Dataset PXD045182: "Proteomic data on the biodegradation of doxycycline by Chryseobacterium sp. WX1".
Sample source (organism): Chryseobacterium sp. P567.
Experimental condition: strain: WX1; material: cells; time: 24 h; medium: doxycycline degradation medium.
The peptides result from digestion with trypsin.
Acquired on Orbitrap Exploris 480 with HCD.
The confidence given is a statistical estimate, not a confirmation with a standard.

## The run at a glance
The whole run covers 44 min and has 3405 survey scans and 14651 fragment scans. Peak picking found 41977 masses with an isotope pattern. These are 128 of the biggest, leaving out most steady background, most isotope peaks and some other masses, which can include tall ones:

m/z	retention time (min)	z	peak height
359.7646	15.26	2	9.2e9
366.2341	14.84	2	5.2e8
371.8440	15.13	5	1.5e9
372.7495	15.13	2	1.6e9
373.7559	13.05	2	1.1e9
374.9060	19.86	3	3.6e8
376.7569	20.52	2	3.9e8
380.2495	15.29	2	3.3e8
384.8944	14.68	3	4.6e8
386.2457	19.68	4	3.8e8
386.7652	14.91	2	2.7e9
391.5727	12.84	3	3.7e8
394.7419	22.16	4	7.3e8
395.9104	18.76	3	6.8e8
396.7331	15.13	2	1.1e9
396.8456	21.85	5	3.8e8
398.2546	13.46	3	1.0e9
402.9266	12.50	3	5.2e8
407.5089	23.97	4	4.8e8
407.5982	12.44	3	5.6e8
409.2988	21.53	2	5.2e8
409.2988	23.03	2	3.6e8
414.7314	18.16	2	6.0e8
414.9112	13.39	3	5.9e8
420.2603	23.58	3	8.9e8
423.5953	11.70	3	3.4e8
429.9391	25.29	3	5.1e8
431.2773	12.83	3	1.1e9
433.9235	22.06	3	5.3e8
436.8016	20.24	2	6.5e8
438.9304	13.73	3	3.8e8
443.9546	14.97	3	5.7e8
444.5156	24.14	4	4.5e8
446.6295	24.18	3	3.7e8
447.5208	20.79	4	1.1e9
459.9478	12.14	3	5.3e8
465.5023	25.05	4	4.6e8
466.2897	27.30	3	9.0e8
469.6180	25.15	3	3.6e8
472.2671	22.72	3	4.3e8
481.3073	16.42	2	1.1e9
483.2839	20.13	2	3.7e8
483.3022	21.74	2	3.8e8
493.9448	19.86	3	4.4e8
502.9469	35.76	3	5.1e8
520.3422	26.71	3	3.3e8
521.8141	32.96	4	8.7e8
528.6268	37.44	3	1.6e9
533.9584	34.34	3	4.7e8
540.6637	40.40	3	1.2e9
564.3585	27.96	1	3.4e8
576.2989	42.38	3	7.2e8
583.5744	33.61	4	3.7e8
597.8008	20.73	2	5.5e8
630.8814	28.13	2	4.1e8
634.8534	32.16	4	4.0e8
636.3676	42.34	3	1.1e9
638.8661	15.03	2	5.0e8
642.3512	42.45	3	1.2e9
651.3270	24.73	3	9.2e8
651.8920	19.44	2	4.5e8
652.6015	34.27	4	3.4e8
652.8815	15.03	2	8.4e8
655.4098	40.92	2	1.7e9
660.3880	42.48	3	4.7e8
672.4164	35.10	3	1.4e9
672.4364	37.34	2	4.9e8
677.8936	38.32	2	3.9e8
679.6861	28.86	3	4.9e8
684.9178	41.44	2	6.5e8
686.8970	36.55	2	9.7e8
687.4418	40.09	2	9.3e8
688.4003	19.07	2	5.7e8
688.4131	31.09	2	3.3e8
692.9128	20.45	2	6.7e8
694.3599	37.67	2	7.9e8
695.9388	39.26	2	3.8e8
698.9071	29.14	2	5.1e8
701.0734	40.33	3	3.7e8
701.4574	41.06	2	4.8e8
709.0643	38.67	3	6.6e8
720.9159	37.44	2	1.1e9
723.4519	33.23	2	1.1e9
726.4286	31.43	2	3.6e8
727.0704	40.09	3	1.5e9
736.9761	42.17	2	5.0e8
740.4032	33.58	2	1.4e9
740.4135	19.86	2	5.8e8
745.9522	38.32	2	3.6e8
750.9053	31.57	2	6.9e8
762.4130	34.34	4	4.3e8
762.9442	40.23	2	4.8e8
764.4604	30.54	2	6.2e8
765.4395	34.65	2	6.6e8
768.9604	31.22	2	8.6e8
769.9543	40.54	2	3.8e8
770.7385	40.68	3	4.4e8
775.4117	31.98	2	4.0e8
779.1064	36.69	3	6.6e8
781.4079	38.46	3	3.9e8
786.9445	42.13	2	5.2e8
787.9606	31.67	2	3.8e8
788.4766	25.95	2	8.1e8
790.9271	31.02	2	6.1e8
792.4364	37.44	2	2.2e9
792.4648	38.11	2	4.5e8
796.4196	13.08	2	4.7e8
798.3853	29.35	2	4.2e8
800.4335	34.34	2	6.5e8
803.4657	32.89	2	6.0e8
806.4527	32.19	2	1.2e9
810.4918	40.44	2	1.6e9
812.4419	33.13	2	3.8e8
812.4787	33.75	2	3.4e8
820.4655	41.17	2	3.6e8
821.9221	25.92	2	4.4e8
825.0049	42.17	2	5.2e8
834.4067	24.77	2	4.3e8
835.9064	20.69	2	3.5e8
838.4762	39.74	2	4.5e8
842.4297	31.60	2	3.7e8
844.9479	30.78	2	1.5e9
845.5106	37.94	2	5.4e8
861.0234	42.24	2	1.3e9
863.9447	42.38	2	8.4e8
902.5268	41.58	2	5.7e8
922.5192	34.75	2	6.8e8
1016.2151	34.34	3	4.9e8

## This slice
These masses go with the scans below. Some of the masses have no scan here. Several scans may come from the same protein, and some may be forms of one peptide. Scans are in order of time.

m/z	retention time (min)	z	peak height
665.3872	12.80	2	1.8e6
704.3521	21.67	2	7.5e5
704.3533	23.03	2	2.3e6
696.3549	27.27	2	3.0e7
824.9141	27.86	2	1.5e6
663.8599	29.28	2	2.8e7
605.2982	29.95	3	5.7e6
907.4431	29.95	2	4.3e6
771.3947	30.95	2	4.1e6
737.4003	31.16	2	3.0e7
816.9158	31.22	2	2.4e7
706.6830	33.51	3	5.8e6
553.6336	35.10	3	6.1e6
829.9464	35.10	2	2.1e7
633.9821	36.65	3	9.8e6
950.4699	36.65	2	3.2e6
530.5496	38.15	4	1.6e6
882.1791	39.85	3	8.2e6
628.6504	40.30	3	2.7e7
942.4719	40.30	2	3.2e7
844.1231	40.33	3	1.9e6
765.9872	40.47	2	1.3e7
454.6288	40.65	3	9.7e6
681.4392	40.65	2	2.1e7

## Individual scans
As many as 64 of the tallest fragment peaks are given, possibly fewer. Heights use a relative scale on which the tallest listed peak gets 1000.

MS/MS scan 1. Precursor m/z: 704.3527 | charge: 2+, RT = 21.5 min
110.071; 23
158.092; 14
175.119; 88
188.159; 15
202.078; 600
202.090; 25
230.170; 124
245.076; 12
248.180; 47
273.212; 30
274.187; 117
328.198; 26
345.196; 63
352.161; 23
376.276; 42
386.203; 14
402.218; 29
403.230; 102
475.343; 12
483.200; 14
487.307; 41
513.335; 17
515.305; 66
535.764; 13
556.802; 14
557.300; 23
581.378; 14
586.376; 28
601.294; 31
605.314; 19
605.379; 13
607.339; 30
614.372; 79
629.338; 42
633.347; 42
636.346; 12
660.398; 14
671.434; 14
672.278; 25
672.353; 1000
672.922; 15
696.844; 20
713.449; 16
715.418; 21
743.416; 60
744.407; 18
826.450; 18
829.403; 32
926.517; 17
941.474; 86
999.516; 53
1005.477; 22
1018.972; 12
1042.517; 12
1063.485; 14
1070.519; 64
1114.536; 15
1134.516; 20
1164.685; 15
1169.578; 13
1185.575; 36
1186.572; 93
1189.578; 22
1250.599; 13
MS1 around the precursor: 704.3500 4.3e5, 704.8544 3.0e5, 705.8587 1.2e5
Call: [TMT6plex]-DGIVEM[Oxidation]DEVR
Chance of being right: 99%
Source protein: DNA-directed RNA polymerase subunit beta' (rpoC, A0A411DI51, Chryseobacterium indologenes)
Matched peaks:
  158.09 y1-NH3
  175.12 y1
  230.17 whole tag
  274.19 y2
  345.20 b1
  386.20 y3-NH3
  402.22 b2
  403.23 y3
  487.31 a3
  515.31 b3
  586.38 a4
  601.29 y5-CH4SO
  614.37 b4
  672.35 precursor-CH4SO^2+
  715.42 a5
  743.42 b5
  826.45 b6-CH4SO
  829.40 y7-CH4SO
  941.47 b7-CH4SO
  999.52 y9-CH4SO
  1005.48 b7
  1070.52 b8-CH4SO
  1134.52 b8

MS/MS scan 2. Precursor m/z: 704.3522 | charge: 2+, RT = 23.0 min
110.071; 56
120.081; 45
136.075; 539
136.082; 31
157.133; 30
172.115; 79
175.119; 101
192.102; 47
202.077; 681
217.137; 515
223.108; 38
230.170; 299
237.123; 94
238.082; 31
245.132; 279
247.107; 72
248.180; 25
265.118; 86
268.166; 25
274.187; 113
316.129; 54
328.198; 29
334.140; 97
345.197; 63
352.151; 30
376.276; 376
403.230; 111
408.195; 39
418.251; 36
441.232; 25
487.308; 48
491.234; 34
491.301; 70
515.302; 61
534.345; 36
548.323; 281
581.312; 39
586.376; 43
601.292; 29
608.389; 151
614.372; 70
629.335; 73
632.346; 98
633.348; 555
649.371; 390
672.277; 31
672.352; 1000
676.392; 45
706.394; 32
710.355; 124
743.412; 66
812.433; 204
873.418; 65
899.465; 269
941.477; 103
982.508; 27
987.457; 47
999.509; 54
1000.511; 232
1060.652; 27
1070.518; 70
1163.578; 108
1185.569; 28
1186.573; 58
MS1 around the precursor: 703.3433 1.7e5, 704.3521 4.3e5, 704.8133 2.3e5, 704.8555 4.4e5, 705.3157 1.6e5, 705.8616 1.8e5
Same precursor as scan 1. Shared peaks include scan 1's b1, b3, b4, b5, y1, y2 and y3.
Call: [TMT6plex]-DGIVEM[Oxidation]DEVR
Chance of being right: 90%
Source protein: DNA-directed RNA polymerase subunit beta' (rpoC, A0A411DI51, Chryseobacterium indologenes)
Matched peaks:
  175.12 y1
  230.17 whole tag
  274.19 y2
  345.20 b1
  403.23 y3
  487.31 a3
  515.30 b3
  586.38 a4
  601.29 y5-CH4SO
  614.37 b4
  672.35 precursor-CH4SO^2+
  743.41 b5
  941.48 b7-CH4SO
  987.46 b7-H2O
  999.51 y9-CH4SO
  1070.52 b8-CH4SO

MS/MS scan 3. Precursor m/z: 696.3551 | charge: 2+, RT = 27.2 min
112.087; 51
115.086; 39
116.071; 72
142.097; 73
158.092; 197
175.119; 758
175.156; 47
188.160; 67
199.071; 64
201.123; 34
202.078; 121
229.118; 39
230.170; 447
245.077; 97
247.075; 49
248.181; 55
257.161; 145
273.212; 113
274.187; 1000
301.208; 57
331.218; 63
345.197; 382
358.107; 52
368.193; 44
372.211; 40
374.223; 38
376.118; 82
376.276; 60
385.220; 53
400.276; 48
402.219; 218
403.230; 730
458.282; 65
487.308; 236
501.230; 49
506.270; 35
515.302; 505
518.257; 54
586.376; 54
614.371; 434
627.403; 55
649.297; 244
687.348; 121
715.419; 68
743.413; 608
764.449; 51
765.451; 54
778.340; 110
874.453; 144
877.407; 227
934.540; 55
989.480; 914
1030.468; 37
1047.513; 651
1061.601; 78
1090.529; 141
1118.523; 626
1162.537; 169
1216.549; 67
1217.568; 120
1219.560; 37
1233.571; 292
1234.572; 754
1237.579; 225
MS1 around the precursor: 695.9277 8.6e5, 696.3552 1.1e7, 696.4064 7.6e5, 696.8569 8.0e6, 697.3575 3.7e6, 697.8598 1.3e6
Relative to scan 2, the neutral mass is about 15.99 Da lighter. The peaks in common include that scan's b1, b3, b4, b5, y1, y2 and y3.
Call: [TMT6plex]-DGIVEMDEVR
Chance of being right: 99%
Source protein: DNA-directed RNA polymerase subunit beta' (rpoC, A0A411DI51, Chryseobacterium indologenes)
Matched peaks:
  112.09 Imm-R-NH3
  158.09 y1-NH3
  175.12 y1
  201.12 int. VE-CO
  229.12 int. VE
  230.17 whole tag
  245.08 int. DE
  247.08 int. MD
  257.16 y2-NH3
  274.19 y2
  345.20 b1
  358.11 int. EMD-H2O
  374.22 a2
  376.12 int. EMD
  385.22 y3-H2O
  402.22 b2
  403.23 y3
  487.31 a3
  501.23 y4-NH3
  515.30 b3
  518.26 y4
  586.38 a4
  614.37 b4
  649.30 y5
  687.35 precursor-H2O^2+
  715.42 a5
  743.41 b5
  778.34 y6
  874.45 b6
  877.41 y7
  989.48 b7
  1047.51 y9
  1090.53 a8
  1118.52 b8

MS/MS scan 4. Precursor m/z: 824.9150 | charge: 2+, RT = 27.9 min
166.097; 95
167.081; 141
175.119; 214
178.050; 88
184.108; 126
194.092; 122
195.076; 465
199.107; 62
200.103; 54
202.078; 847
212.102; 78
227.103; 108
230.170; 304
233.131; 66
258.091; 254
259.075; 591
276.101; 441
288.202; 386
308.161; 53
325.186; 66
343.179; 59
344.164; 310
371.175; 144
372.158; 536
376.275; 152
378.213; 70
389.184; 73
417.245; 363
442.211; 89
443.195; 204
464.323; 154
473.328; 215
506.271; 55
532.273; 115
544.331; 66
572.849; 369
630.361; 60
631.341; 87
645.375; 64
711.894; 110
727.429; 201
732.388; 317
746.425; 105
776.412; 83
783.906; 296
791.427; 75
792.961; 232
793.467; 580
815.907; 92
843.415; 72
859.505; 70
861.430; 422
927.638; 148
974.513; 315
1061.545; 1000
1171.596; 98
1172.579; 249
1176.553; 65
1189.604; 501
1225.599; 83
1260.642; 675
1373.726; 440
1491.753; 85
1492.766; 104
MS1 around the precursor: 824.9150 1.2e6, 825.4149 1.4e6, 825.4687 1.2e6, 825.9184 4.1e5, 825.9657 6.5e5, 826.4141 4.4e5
Call: QM[Oxidation]IAQSIETVDEIR
Chance of being right: 99%
Source protein: DNA-directed RNA polymerase subunit beta' (rpoC, A0A411DI51, Chryseobacterium indologenes)
Matched peaks:
  175.12 y1
  200.10 int. AQ
  212.10 b2-CH4SO
  258.09 b2-H2O
  259.08 b2-NH3
  276.10 b2
  288.20 y2
  325.19 b3-CH4SO
  371.18 b3-H2O
  372.16 b3-NH3
  389.18 b3
  417.25 y3
  442.21 b4-H2O
  443.20 b4-NH3
  532.27 y4
  631.34 y5
  732.39 y6
  815.91 precursor-H2O^2+
  843.42 y7-H2O
  861.43 y7
  974.51 y8
  1061.55 y9
  1171.60 y10-H2O
  1172.58 y10-NH3
  1189.60 y10
  1260.64 y11
  1373.73 y12

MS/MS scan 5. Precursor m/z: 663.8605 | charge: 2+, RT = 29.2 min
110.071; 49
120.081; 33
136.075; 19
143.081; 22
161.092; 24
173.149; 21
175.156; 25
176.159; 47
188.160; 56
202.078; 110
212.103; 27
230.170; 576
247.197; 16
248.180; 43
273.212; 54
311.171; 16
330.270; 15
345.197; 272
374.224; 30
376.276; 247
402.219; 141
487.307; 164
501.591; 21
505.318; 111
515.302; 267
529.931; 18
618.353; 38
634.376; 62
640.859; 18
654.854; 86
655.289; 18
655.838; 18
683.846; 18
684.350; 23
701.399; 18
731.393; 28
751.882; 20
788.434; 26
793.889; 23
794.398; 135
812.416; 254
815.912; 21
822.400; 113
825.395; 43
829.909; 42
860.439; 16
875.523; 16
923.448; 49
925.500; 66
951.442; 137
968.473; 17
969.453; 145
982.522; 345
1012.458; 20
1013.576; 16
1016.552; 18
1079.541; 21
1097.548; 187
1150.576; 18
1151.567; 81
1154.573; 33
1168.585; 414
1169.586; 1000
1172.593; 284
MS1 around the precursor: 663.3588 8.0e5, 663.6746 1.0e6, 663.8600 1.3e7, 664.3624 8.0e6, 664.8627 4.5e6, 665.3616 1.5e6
Call: [TMT6plex]-DGLFC[Carbamidomethyl]EK[TMT6plex]
Chance of being right: 95%
Source protein: DNA-directed RNA polymerase subunit beta' (rpoC, A0A411DI51, Chryseobacterium indologenes)
Matched peaks:
  120.08 Imm-F
  230.17 whole tag
  345.20 b1
  374.22 a2
  376.28 y1
  402.22 b2
  487.31 a3
  505.32 y2
  515.30 b3
  654.85 precursor-H2O^2+
  794.40 y4-H2O
  812.42 y4
  822.40 b5
  923.45 a6
  925.50 y5
  951.44 b6
  982.52 y6

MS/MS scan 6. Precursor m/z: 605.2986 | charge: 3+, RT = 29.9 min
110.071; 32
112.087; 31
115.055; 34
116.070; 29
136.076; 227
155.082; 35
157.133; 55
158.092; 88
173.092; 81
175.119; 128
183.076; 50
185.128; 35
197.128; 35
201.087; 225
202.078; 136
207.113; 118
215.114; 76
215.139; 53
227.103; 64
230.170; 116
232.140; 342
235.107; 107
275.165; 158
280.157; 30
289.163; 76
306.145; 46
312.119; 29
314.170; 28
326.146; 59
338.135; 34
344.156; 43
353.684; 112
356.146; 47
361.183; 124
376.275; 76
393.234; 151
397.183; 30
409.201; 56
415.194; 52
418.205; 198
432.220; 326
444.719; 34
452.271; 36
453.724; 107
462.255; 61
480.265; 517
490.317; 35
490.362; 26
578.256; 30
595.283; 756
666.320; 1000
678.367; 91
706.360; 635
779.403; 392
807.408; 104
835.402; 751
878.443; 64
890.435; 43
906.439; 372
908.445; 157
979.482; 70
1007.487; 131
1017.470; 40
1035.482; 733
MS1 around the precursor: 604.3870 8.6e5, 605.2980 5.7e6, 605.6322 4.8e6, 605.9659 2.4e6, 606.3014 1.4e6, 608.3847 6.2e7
Call: [TMT6plex]-YSPEEAEIAYAEGR
Chance of being right: 99%
Source protein: DNA-directed RNA polymerase subunit beta' (rpoC, A0A411DI51, Chryseobacterium indologenes)
Matched peaks:
  112.09 Imm-R-NH3
  136.08 Imm-Y
  157.13 int. IA-CO
  158.09 y1-NH3
  173.09 int. EA-CO
  175.12 y1
  183.08 int. EA-H2O
  185.13 int. IA
  201.09 int. EA
  207.11 int. AY-CO
  215.11 y2-NH3
  227.10 int. PE
  230.17 whole tag
  232.14 y2
  235.11 int. AY
  306.15 int. AYA
  314.17 int. AEI
  338.14 int. PEE-H2O
  344.16 y3-NH3
  356.15 int. PEE
  361.18 y3
  393.23 b1
  415.19 y4-NH3
  432.22 y4
  452.27 a2
  462.26 b2-H2O
  480.27 b2
  578.26 y5-NH3
  595.28 y5
  666.32 y6
  678.37 a4
  706.36 b4
  779.40 y7
  807.41 a5
  835.40 b5
  878.44 a6
  890.44 y8-H2O
  906.44 b6
  908.45 y8
  979.48 y9
  1007.49 a7
  1017.47 b7-H2O
  1035.48 b7

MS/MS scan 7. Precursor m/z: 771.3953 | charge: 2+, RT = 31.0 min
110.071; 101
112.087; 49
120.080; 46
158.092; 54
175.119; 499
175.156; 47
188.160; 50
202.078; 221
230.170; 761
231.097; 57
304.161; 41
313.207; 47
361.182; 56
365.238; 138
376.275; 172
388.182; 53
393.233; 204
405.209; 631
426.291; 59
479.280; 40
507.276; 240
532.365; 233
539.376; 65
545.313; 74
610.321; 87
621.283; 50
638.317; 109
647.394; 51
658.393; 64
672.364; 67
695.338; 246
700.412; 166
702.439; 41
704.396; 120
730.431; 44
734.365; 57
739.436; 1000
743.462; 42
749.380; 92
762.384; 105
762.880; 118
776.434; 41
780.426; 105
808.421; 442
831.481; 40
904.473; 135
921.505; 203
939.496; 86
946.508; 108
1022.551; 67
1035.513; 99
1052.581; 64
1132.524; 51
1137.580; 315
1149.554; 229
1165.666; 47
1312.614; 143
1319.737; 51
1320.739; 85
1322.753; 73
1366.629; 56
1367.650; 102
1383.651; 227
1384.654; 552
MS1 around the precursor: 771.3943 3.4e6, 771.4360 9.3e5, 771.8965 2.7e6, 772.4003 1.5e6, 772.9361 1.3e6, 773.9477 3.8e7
Call: [TMT6plex]-YNMGLITDTER
Chance of being right: 99%
Source protein: DNA-directed RNA polymerase subunit beta' (rpoC, A0A411DI51, Chryseobacterium indologenes)
Matched peaks:
  112.09 Imm-R-NH3
  158.09 y1-NH3
  175.12 y1
  230.17 whole tag
  231.10 int. TE
  304.16 y2
  365.24 a1
  388.18 y3-NH3
  393.23 b1
  405.21 y3
  479.28 a2
  507.28 b2
  610.32 a3
  621.28 y5
  638.32 b3
  695.34 b4
  734.37 y6
  762.38 precursor-H2O^2+
  762.88 precursor-NH3^2+
  780.43 a5
  808.42 b5
  904.47 y8
  921.51 b6
  1022.55 b7
  1035.51 y9
  1132.52 y10-NH3
  1137.58 b8
  1149.55 y10

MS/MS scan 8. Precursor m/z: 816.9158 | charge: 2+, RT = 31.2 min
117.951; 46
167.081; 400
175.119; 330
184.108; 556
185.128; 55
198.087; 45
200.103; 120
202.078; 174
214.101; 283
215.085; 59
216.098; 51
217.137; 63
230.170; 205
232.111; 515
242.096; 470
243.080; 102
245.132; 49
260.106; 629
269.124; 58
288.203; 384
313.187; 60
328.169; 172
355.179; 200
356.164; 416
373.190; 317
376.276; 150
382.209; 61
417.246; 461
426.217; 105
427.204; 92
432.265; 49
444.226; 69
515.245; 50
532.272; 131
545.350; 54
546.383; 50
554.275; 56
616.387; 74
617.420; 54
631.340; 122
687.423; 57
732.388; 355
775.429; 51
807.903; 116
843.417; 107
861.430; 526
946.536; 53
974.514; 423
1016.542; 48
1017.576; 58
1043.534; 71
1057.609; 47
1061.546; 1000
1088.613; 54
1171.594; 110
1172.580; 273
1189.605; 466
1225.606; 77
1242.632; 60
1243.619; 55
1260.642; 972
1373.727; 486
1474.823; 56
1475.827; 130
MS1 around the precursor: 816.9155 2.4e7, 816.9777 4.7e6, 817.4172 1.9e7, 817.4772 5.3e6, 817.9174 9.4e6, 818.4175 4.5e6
Compared with scan 4, this peptide measures about 16.00 Da lighter. The peaks in common include scan 4's y5, y6, y7, y8, y9, y10, y11 and y12. Shifted by that mass: that scan's b2 to 260.11, b3 to 373.19.
Call: QMIAQSIETVDEIR
Chance of being right: 99%
Source protein: DNA-directed RNA polymerase subunit beta' (rpoC, A0A411DI51, Chryseobacterium indologenes)
Matched peaks:
  175.12 y1
  185.13 int. IA
  198.09 int. QS-H2O
  200.10 int. AQ
  216.10 int. QS
  217.14 int. MI-CO
  232.11 a2
  242.10 b2-H2O
  243.08 b2-NH3
  245.13 int. MI
  260.11 b2
  288.20 y2
  313.19 int. IAQ
  355.18 b3-H2O
  356.16 b3-NH3
  373.19 b3
  417.25 y3
  426.22 b4-H2O
  427.20 b4-NH3
  444.23 b4
  515.25 y4-NH3
  532.27 y4
  554.28 b5-H2O
  631.34 y5
  732.39 y6
  843.42 y7-H2O
  861.43 y7
  974.51 y8
  1043.53 y9-H2O
  1061.55 y9
  1171.59 y10-H2O
  1172.58 y10-NH3
  1189.61 y10
  1242.63 y11-H2O
  1243.62 y11-NH3
  1260.64 y11
  1373.73 y12

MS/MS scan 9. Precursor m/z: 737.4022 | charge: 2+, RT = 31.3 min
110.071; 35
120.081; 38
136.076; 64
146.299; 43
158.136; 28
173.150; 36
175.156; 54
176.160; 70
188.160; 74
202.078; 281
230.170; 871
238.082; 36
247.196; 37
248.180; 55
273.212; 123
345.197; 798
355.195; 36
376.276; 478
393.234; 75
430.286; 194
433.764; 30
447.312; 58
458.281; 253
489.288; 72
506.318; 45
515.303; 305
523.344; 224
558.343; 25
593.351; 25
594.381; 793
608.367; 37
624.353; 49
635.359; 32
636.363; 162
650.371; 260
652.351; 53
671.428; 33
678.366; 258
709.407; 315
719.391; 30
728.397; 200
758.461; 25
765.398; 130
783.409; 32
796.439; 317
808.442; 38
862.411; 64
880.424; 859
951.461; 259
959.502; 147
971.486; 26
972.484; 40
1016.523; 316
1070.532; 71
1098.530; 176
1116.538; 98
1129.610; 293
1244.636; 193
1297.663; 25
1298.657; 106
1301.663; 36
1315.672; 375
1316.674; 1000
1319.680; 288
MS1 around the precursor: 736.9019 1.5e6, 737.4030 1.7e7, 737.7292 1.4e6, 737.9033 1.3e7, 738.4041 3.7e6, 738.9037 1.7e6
Call: [TMT6plex]-DLGYSN[Deamidated]AFK[TMT6plex]
Chance of being right: 99%
Source protein: DNA-directed RNA polymerase subunit beta' (rpoC, A0A411DI51, Chryseobacterium indologenes)
Matched peaks:
  120.08 Imm-F
  136.08 Imm-Y
  230.17 whole tag
  345.20 b1
  376.28 y1
  430.29 a2
  458.28 b2
  506.32 y2-NH3
  515.30 b3
  523.34 y2
  594.38 y3
  650.37 a4
  678.37 b4
  709.41 y4
  728.40 precursor-H2O^2+
  765.40 b5
  796.44 y5
  862.41 b6-H2O
  880.42 b6
  951.46 b7
  959.50 y6
  1016.52 y7
  1070.53 a8
  1098.53 b8
  1129.61 y8

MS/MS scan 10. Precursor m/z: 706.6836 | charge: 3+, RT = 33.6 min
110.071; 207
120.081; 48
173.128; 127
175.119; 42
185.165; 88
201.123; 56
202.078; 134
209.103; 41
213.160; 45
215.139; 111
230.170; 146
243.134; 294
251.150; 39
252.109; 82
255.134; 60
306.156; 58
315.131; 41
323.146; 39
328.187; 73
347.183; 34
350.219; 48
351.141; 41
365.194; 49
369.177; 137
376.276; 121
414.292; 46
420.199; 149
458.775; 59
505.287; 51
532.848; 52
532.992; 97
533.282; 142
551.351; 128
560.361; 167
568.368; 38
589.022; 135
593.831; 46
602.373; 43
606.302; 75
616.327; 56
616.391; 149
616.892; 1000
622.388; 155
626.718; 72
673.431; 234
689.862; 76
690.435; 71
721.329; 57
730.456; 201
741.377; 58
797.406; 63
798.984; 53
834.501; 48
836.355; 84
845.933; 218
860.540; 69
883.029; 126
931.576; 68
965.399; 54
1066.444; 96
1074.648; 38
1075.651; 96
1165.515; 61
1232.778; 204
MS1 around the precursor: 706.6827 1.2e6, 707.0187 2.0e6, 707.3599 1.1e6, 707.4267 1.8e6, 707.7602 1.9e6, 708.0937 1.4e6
Call: LVDVAQDVIVTEDDC[Carbamidomethyl]GTLR
Chance of being right: 90%
Source protein: DNA-directed RNA polymerase subunit beta' (rpoC, A0A411DI51, Chryseobacterium indologenes)
Matched peaks:
  175.12 y1
  185.17 a2
  213.16 b2
  328.19 b3
  606.30 y5
  721.33 y6
  741.38 b7
  836.36 y7
  965.40 y8
  1066.44 y9
  1165.52 y10

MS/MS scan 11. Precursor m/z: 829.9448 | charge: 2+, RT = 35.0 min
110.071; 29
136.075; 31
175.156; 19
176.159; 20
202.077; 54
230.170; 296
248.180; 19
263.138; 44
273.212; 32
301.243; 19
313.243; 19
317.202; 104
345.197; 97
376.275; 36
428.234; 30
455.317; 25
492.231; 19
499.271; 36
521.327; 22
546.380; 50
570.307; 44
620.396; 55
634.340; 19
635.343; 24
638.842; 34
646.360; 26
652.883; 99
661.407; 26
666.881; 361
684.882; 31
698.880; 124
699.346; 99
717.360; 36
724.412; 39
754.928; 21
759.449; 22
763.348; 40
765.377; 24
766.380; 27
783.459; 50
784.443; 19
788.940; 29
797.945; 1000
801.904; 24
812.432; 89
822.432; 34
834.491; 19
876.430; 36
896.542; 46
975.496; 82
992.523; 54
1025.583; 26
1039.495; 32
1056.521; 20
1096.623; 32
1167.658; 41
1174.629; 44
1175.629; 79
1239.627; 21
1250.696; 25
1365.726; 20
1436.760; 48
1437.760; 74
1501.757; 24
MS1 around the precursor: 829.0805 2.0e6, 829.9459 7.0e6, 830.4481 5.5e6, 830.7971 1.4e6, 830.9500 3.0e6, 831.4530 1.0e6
Call: [TMT6plex]-DM[Oxidation]AAELYK[TMT6plex]PF
Chance of being right: 99%
Source protein: DNA-directed RNA polymerase subunit beta' (rpoC, A0A411DI51, Chryseobacterium indologenes)
Matched peaks:
  136.08 Imm-Y
  230.17 whole tag
  263.14 y2
  317.20 a1
  345.20 b1
  428.23 b2-CH4SO
  492.23 b2
  499.27 b3-CH4SO
  570.31 b4-CH4SO
  620.40 y3
  698.88 b8^2+
  699.35 b5-CH4SO
  763.35 b5
  783.46 y4
  797.95 precursor-CH4SO^2+
  812.43 b6-CH4SO
  876.43 b6
  896.54 y5
  975.50 b7-CH4SO
  1025.58 y6
  1039.50 b7
  1096.62 y7
  1167.66 y8
  1250.70 y9-CH4SO

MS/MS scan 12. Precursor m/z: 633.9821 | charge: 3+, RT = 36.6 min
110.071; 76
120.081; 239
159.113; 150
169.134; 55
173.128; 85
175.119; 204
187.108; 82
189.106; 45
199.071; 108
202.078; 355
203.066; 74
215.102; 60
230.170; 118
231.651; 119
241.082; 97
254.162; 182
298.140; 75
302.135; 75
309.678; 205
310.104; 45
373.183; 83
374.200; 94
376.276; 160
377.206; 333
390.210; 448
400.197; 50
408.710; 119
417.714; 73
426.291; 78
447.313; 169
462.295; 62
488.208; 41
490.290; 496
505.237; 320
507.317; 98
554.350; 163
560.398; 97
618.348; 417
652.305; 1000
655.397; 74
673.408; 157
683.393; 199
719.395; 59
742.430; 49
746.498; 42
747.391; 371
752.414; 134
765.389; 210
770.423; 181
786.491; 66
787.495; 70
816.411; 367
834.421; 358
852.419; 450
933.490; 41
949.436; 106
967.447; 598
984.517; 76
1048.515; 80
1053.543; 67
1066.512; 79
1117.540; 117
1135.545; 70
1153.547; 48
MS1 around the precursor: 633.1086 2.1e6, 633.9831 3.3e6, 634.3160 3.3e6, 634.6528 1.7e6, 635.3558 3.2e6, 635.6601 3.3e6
Call: [TMT6plex]-M[Oxidation]LQESVDSLFDNTR
Chance of being right: 99%
Source protein: DNA-directed RNA polymerase subunit beta' (rpoC, A0A411DI51, Chryseobacterium indologenes)
Matched peaks:
  120.08 Imm-F
  159.11 int. SV-CO
  175.12 y1
  187.11 int. SV
  203.07 int. DS
  215.10 int. VD
  230.17 whole tag
  302.14 int. SVD
  373.18 y3-NH3
  377.21 b1
  390.21 y3
  426.29 b2-CH4SO
  462.30 a2
  488.21 y4-NH3
  490.29 b2
  505.24 y4
  554.35 b3-CH4SO
  618.35 b3
  652.31 y5
  683.39 b4-CH4SO
  719.40 a4
  747.39 b4
  765.39 y6
  770.42 b5-CH4SO
  816.41 b5-H2O
  834.42 b5
  852.42 y7
  933.49 b6
  949.44 y8-H2O
  967.45 y8
  984.52 b7-CH4SO
  1048.52 b7
  1066.51 y9
  1117.54 b8-H2O
  1135.55 b8
  1153.55 y10

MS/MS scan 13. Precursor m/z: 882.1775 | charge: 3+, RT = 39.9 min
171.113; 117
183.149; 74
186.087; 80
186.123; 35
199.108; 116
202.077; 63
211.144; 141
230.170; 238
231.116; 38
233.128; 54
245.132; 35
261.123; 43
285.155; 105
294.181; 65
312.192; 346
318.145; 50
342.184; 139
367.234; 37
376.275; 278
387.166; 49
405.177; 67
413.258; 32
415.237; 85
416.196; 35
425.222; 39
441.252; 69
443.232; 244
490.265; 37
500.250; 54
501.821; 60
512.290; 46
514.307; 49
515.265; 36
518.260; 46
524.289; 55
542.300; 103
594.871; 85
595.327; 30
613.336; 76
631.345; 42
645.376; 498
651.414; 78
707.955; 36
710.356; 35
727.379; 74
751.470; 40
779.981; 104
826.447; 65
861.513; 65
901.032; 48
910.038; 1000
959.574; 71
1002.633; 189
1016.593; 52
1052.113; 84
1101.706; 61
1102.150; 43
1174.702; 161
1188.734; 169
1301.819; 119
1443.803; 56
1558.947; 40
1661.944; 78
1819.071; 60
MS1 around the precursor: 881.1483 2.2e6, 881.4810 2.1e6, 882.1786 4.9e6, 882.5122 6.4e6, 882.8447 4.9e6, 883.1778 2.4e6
Call: TPLMVANVPYGSILSVK[TMT6plex]PGDK[TMT6plex]
Chance of being right: 99%
Source protein: DNA-directed RNA polymerase subunit beta' (rpoC, A0A411DI51, Chryseobacterium indologenes)
Matched peaks:
  171.11 a2
  183.15 int. PL-CO
  186.09 int. AN
  199.11 b2
  211.14 int. PL
  230.17 whole tag
  231.12 int. MV
  233.13 int. PY-CO
  245.13 int. LM
  261.12 int. PY
  285.16 int. VAN
  294.18 b3-H2O
  312.19 b3
  318.15 int. PYG
  342.18 int. PLM
  376.28 y1
  405.18 int. PYGS
  415.24 a4
  416.20 int. MVAN
  425.22 b4-H2O
  441.25 int. PLMV
  443.23 b4
  501.82 y5^2+
  512.29 int. PLMVA
  514.31 a5
  518.26 int. PYGSI
  524.29 b5-H2O
  542.30 b5
  594.87 y7^2+
  595.33 b6-H2O
  613.34 b6
  631.35 int. PYGSIL
  645.38 y4
  651.41 y8^2+
  707.96 y9^2+
  710.36 b7-NH3
  727.38 b7
  751.47 y10^2+
  779.98 y11^2+
  826.45 b8
  861.51 y12^2+
  901.03 y13-H2O^2+
  910.04 y13^2+
  959.57 y14^2+
  1002.63 y5
  1016.59 y15^2+
  1052.11 y16^2+
  1101.71 y6
  1188.73 y7
  1301.82 y8
  1558.95 y11
  1819.07 y13

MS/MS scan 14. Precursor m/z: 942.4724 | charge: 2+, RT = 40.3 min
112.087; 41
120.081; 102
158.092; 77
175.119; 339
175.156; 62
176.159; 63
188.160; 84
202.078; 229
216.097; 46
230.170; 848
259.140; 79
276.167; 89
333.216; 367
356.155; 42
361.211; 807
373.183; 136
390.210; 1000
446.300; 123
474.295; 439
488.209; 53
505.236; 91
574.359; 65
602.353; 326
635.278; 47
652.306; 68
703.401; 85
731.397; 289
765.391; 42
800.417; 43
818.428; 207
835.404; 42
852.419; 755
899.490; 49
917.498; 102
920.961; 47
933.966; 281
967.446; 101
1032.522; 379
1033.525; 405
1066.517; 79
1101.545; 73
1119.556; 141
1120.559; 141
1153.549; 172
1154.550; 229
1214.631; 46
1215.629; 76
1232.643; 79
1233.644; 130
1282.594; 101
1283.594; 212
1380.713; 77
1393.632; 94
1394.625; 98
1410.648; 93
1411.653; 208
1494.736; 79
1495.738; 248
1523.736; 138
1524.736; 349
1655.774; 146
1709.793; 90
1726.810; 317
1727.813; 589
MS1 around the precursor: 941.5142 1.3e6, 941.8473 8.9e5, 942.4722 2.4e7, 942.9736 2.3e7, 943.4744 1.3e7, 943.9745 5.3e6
Compared with scan 12, this peptide measures about 15.99 Da lighter. Recurring here: that scan's y3, y4, y5, y6, y7, y8, y9 and y10. Shifted by that mass: scan 12's b1 to 361.21, b2 to 474.30, b3 to 602.35, b4 to 731.40, b5 to 818.43.
Call: [TMT6plex]-MLQESVDSLFDNTR
Chance of being right: 99%
Source protein: DNA-directed RNA polymerase subunit beta' (rpoC, A0A411DI51, Chryseobacterium indologenes)
Matched peaks:
  112.09 Imm-R-NH3
  120.08 Imm-F
  158.09 y1-NH3
  175.12 y1
  216.10 int. NT
  230.17 whole tag
  259.14 y2-NH3
  276.17 y2
  333.22 a1
  361.21 b1
  373.18 y3-NH3
  390.21 y3
  446.30 a2
  474.30 b2
  488.21 y4-NH3
  505.24 y4
  574.36 a3
  602.35 b3
  635.28 y5-NH3
  652.31 y5
  703.40 a4
  731.40 b4
  765.39 y6
  800.42 b5-H2O
  818.43 b5
  852.42 y7
  899.49 b6-H2O
  917.50 b6
  933.97 precursor-NH3^2+
  967.45 y8
  1032.52 b7
  1033.53 b7 isotope
  1066.52 y9
  1101.55 b8-H2O
  1119.56 b8
  1120.56 b8 isotope
  1153.55 y10
  1154.55 y10 isotope
  1214.63 b9-H2O
  1232.64 b9
  1282.59 y11
  1393.63 y12-NH3
  1394.63 y12-NH3 isotope
  1410.65 y12
  1494.74 b11
  1523.74 y13

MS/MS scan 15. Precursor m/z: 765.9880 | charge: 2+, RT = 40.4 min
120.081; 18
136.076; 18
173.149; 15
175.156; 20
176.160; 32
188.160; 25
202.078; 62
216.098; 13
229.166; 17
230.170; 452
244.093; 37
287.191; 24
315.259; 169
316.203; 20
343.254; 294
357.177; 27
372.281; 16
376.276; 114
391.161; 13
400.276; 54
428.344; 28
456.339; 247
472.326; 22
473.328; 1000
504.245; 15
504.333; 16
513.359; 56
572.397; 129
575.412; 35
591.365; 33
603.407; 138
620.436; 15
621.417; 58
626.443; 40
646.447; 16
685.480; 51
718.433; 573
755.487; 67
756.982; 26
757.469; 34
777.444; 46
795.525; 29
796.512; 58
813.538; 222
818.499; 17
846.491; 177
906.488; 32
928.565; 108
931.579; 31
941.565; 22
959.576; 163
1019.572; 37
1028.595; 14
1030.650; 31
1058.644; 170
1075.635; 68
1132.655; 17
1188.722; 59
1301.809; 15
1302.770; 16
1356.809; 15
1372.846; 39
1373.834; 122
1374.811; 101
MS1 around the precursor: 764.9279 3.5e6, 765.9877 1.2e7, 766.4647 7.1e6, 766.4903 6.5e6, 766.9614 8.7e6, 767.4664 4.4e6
Call: [TMT6plex]-ILFN[Deamidated]QIVPK[TMT6plex]
Chance of being right: 99%
Source protein: DNA-directed RNA polymerase subunit beta' (rpoC, A0A411DI51, Chryseobacterium indologenes)
Matched peaks:
  120.08 Imm-F
  216.10 int. N[Deamidated]Q-CO
  230.17 whole tag
  244.09 int. N[Deamidated]Q
  315.26 a1
  343.25 b1
  357.18 int. N[Deamidated]QI
  376.28 y1
  391.16 int. FN[Deamidated]Q
  428.34 a2
  456.34 b2
  473.33 y2
  504.25 int. LFN[Deamidated]Q
  572.40 y3
  575.41 a3
  603.41 b3
  685.48 y4
  718.43 b4
  756.98 precursor-H2O^2+
  757.47 precursor-NH3^2+
  796.51 y5-NH3
  813.54 y5
  818.50 a5
  846.49 b5
  928.57 y6
  931.58 a6
  941.57 b6-H2O
  959.58 b6
  1030.65 a7
  1058.64 b7
  1075.64 y7
  1188.72 y8

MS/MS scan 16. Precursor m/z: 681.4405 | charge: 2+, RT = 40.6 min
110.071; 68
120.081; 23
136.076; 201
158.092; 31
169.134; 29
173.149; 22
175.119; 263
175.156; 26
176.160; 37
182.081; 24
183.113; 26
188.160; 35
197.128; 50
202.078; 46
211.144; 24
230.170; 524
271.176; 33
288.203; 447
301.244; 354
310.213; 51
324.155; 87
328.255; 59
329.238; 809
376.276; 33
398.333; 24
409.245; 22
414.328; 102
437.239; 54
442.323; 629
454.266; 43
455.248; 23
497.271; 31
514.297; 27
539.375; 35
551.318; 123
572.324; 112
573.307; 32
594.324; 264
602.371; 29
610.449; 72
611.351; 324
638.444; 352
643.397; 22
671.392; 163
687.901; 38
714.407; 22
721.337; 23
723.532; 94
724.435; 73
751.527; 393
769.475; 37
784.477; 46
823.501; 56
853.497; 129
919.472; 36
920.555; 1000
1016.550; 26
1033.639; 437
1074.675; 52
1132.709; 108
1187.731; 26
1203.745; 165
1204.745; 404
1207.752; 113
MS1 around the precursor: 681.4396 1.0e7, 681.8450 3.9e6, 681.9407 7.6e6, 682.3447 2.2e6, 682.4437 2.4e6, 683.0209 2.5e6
Call: [TMT6plex]-VLPVIPPELR
Chance of being right: 99%
Source protein: DNA-directed RNA polymerase subunit beta' (rpoC, A0A411DI51, Chryseobacterium indologenes)
Matched peaks:
  158.09 y1-NH3
  169.13 int. PV-CO
  175.12 y1
  197.13 int. PV
  211.14 int. LP
  230.17 whole tag
  271.18 y2-NH3
  288.20 y2
  301.24 a1
  310.21 int. LPV
  324.16 int. PPE
  329.24 b1
  414.33 a2
  437.24 int. IPPE
  442.32 b2
  497.27 y4-NH3
  514.30 y4
  539.38 b3
  594.32 y5-NH3
  610.45 a4
  611.35 y5
  638.44 b4
  723.53 a5
  724.44 y6
  751.53 b5
  823.50 y7
  920.56 y8
  1033.64 y9
  1074.68 b8

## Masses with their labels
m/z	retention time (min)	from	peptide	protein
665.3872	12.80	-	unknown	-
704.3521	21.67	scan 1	[TMT6plex]-DGIVEM[Oxidation]DEVR	rpoC
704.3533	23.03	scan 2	[TMT6plex]-DGIVEM[Oxidation]DEVR	rpoC
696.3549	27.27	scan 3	[TMT6plex]-DGIVEMDEVR	rpoC
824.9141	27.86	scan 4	QM[Oxidation]IAQSIETVDEIR	rpoC
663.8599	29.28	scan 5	[TMT6plex]-DGLFC[Carbamidomethyl]EK[TMT6plex]	rpoC
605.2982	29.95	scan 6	[TMT6plex]-YSPEEAEIAYAEGR	rpoC
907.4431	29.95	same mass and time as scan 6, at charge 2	[TMT6plex]-YSPEEAEIAYAEGR	rpoC
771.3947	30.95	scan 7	[TMT6plex]-YNMGLITDTER	rpoC
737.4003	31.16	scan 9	[TMT6plex]-DLGYSN[Deamidated]AFK[TMT6plex]	rpoC
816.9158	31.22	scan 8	QMIAQSIETVDEIR	rpoC
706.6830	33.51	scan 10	LVDVAQDVIVTEDDC[Carbamidomethyl]GTLR	rpoC
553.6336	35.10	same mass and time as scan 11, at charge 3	[TMT6plex]-DM[Oxidation]AAELYK[TMT6plex]PF	rpoC
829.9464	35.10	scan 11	[TMT6plex]-DM[Oxidation]AAELYK[TMT6plex]PF	rpoC
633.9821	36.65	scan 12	[TMT6plex]-M[Oxidation]LQESVDSLFDNTR	rpoC
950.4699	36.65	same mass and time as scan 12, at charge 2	[TMT6plex]-M[Oxidation]LQESVDSLFDNTR	rpoC
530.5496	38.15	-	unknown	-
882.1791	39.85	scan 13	TPLMVANVPYGSILSVK[TMT6plex]PGDK[TMT6plex]	rpoC
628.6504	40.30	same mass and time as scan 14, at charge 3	[TMT6plex]-MLQESVDSLFDNTR	rpoC
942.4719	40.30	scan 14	[TMT6plex]-MLQESVDSLFDNTR	rpoC
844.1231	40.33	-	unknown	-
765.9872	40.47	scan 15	[TMT6plex]-ILFN[Deamidated]QIVPK[TMT6plex]	rpoC
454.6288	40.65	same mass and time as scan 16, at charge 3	[TMT6plex]-VLPVIPPELR	rpoC
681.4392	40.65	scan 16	[TMT6plex]-VLPVIPPELR	rpoC

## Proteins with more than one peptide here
- Scans 1, 2, 3, 4, 5, 6, 7, 8, 9, 10, 11, 12, 13, 14, 15 and 16: 12 peptides of DNA-directed RNA polymerase subunit beta' (rpoC, A0A411DI51, Chryseobacterium indologenes). These scans cover residues 47-53, 255-264, 312-325, 385-394, 547-560, 591-599, 638-646, 664-677, 680-690, 807-825, 962-971 and 1003-1023 of its 1421 residues.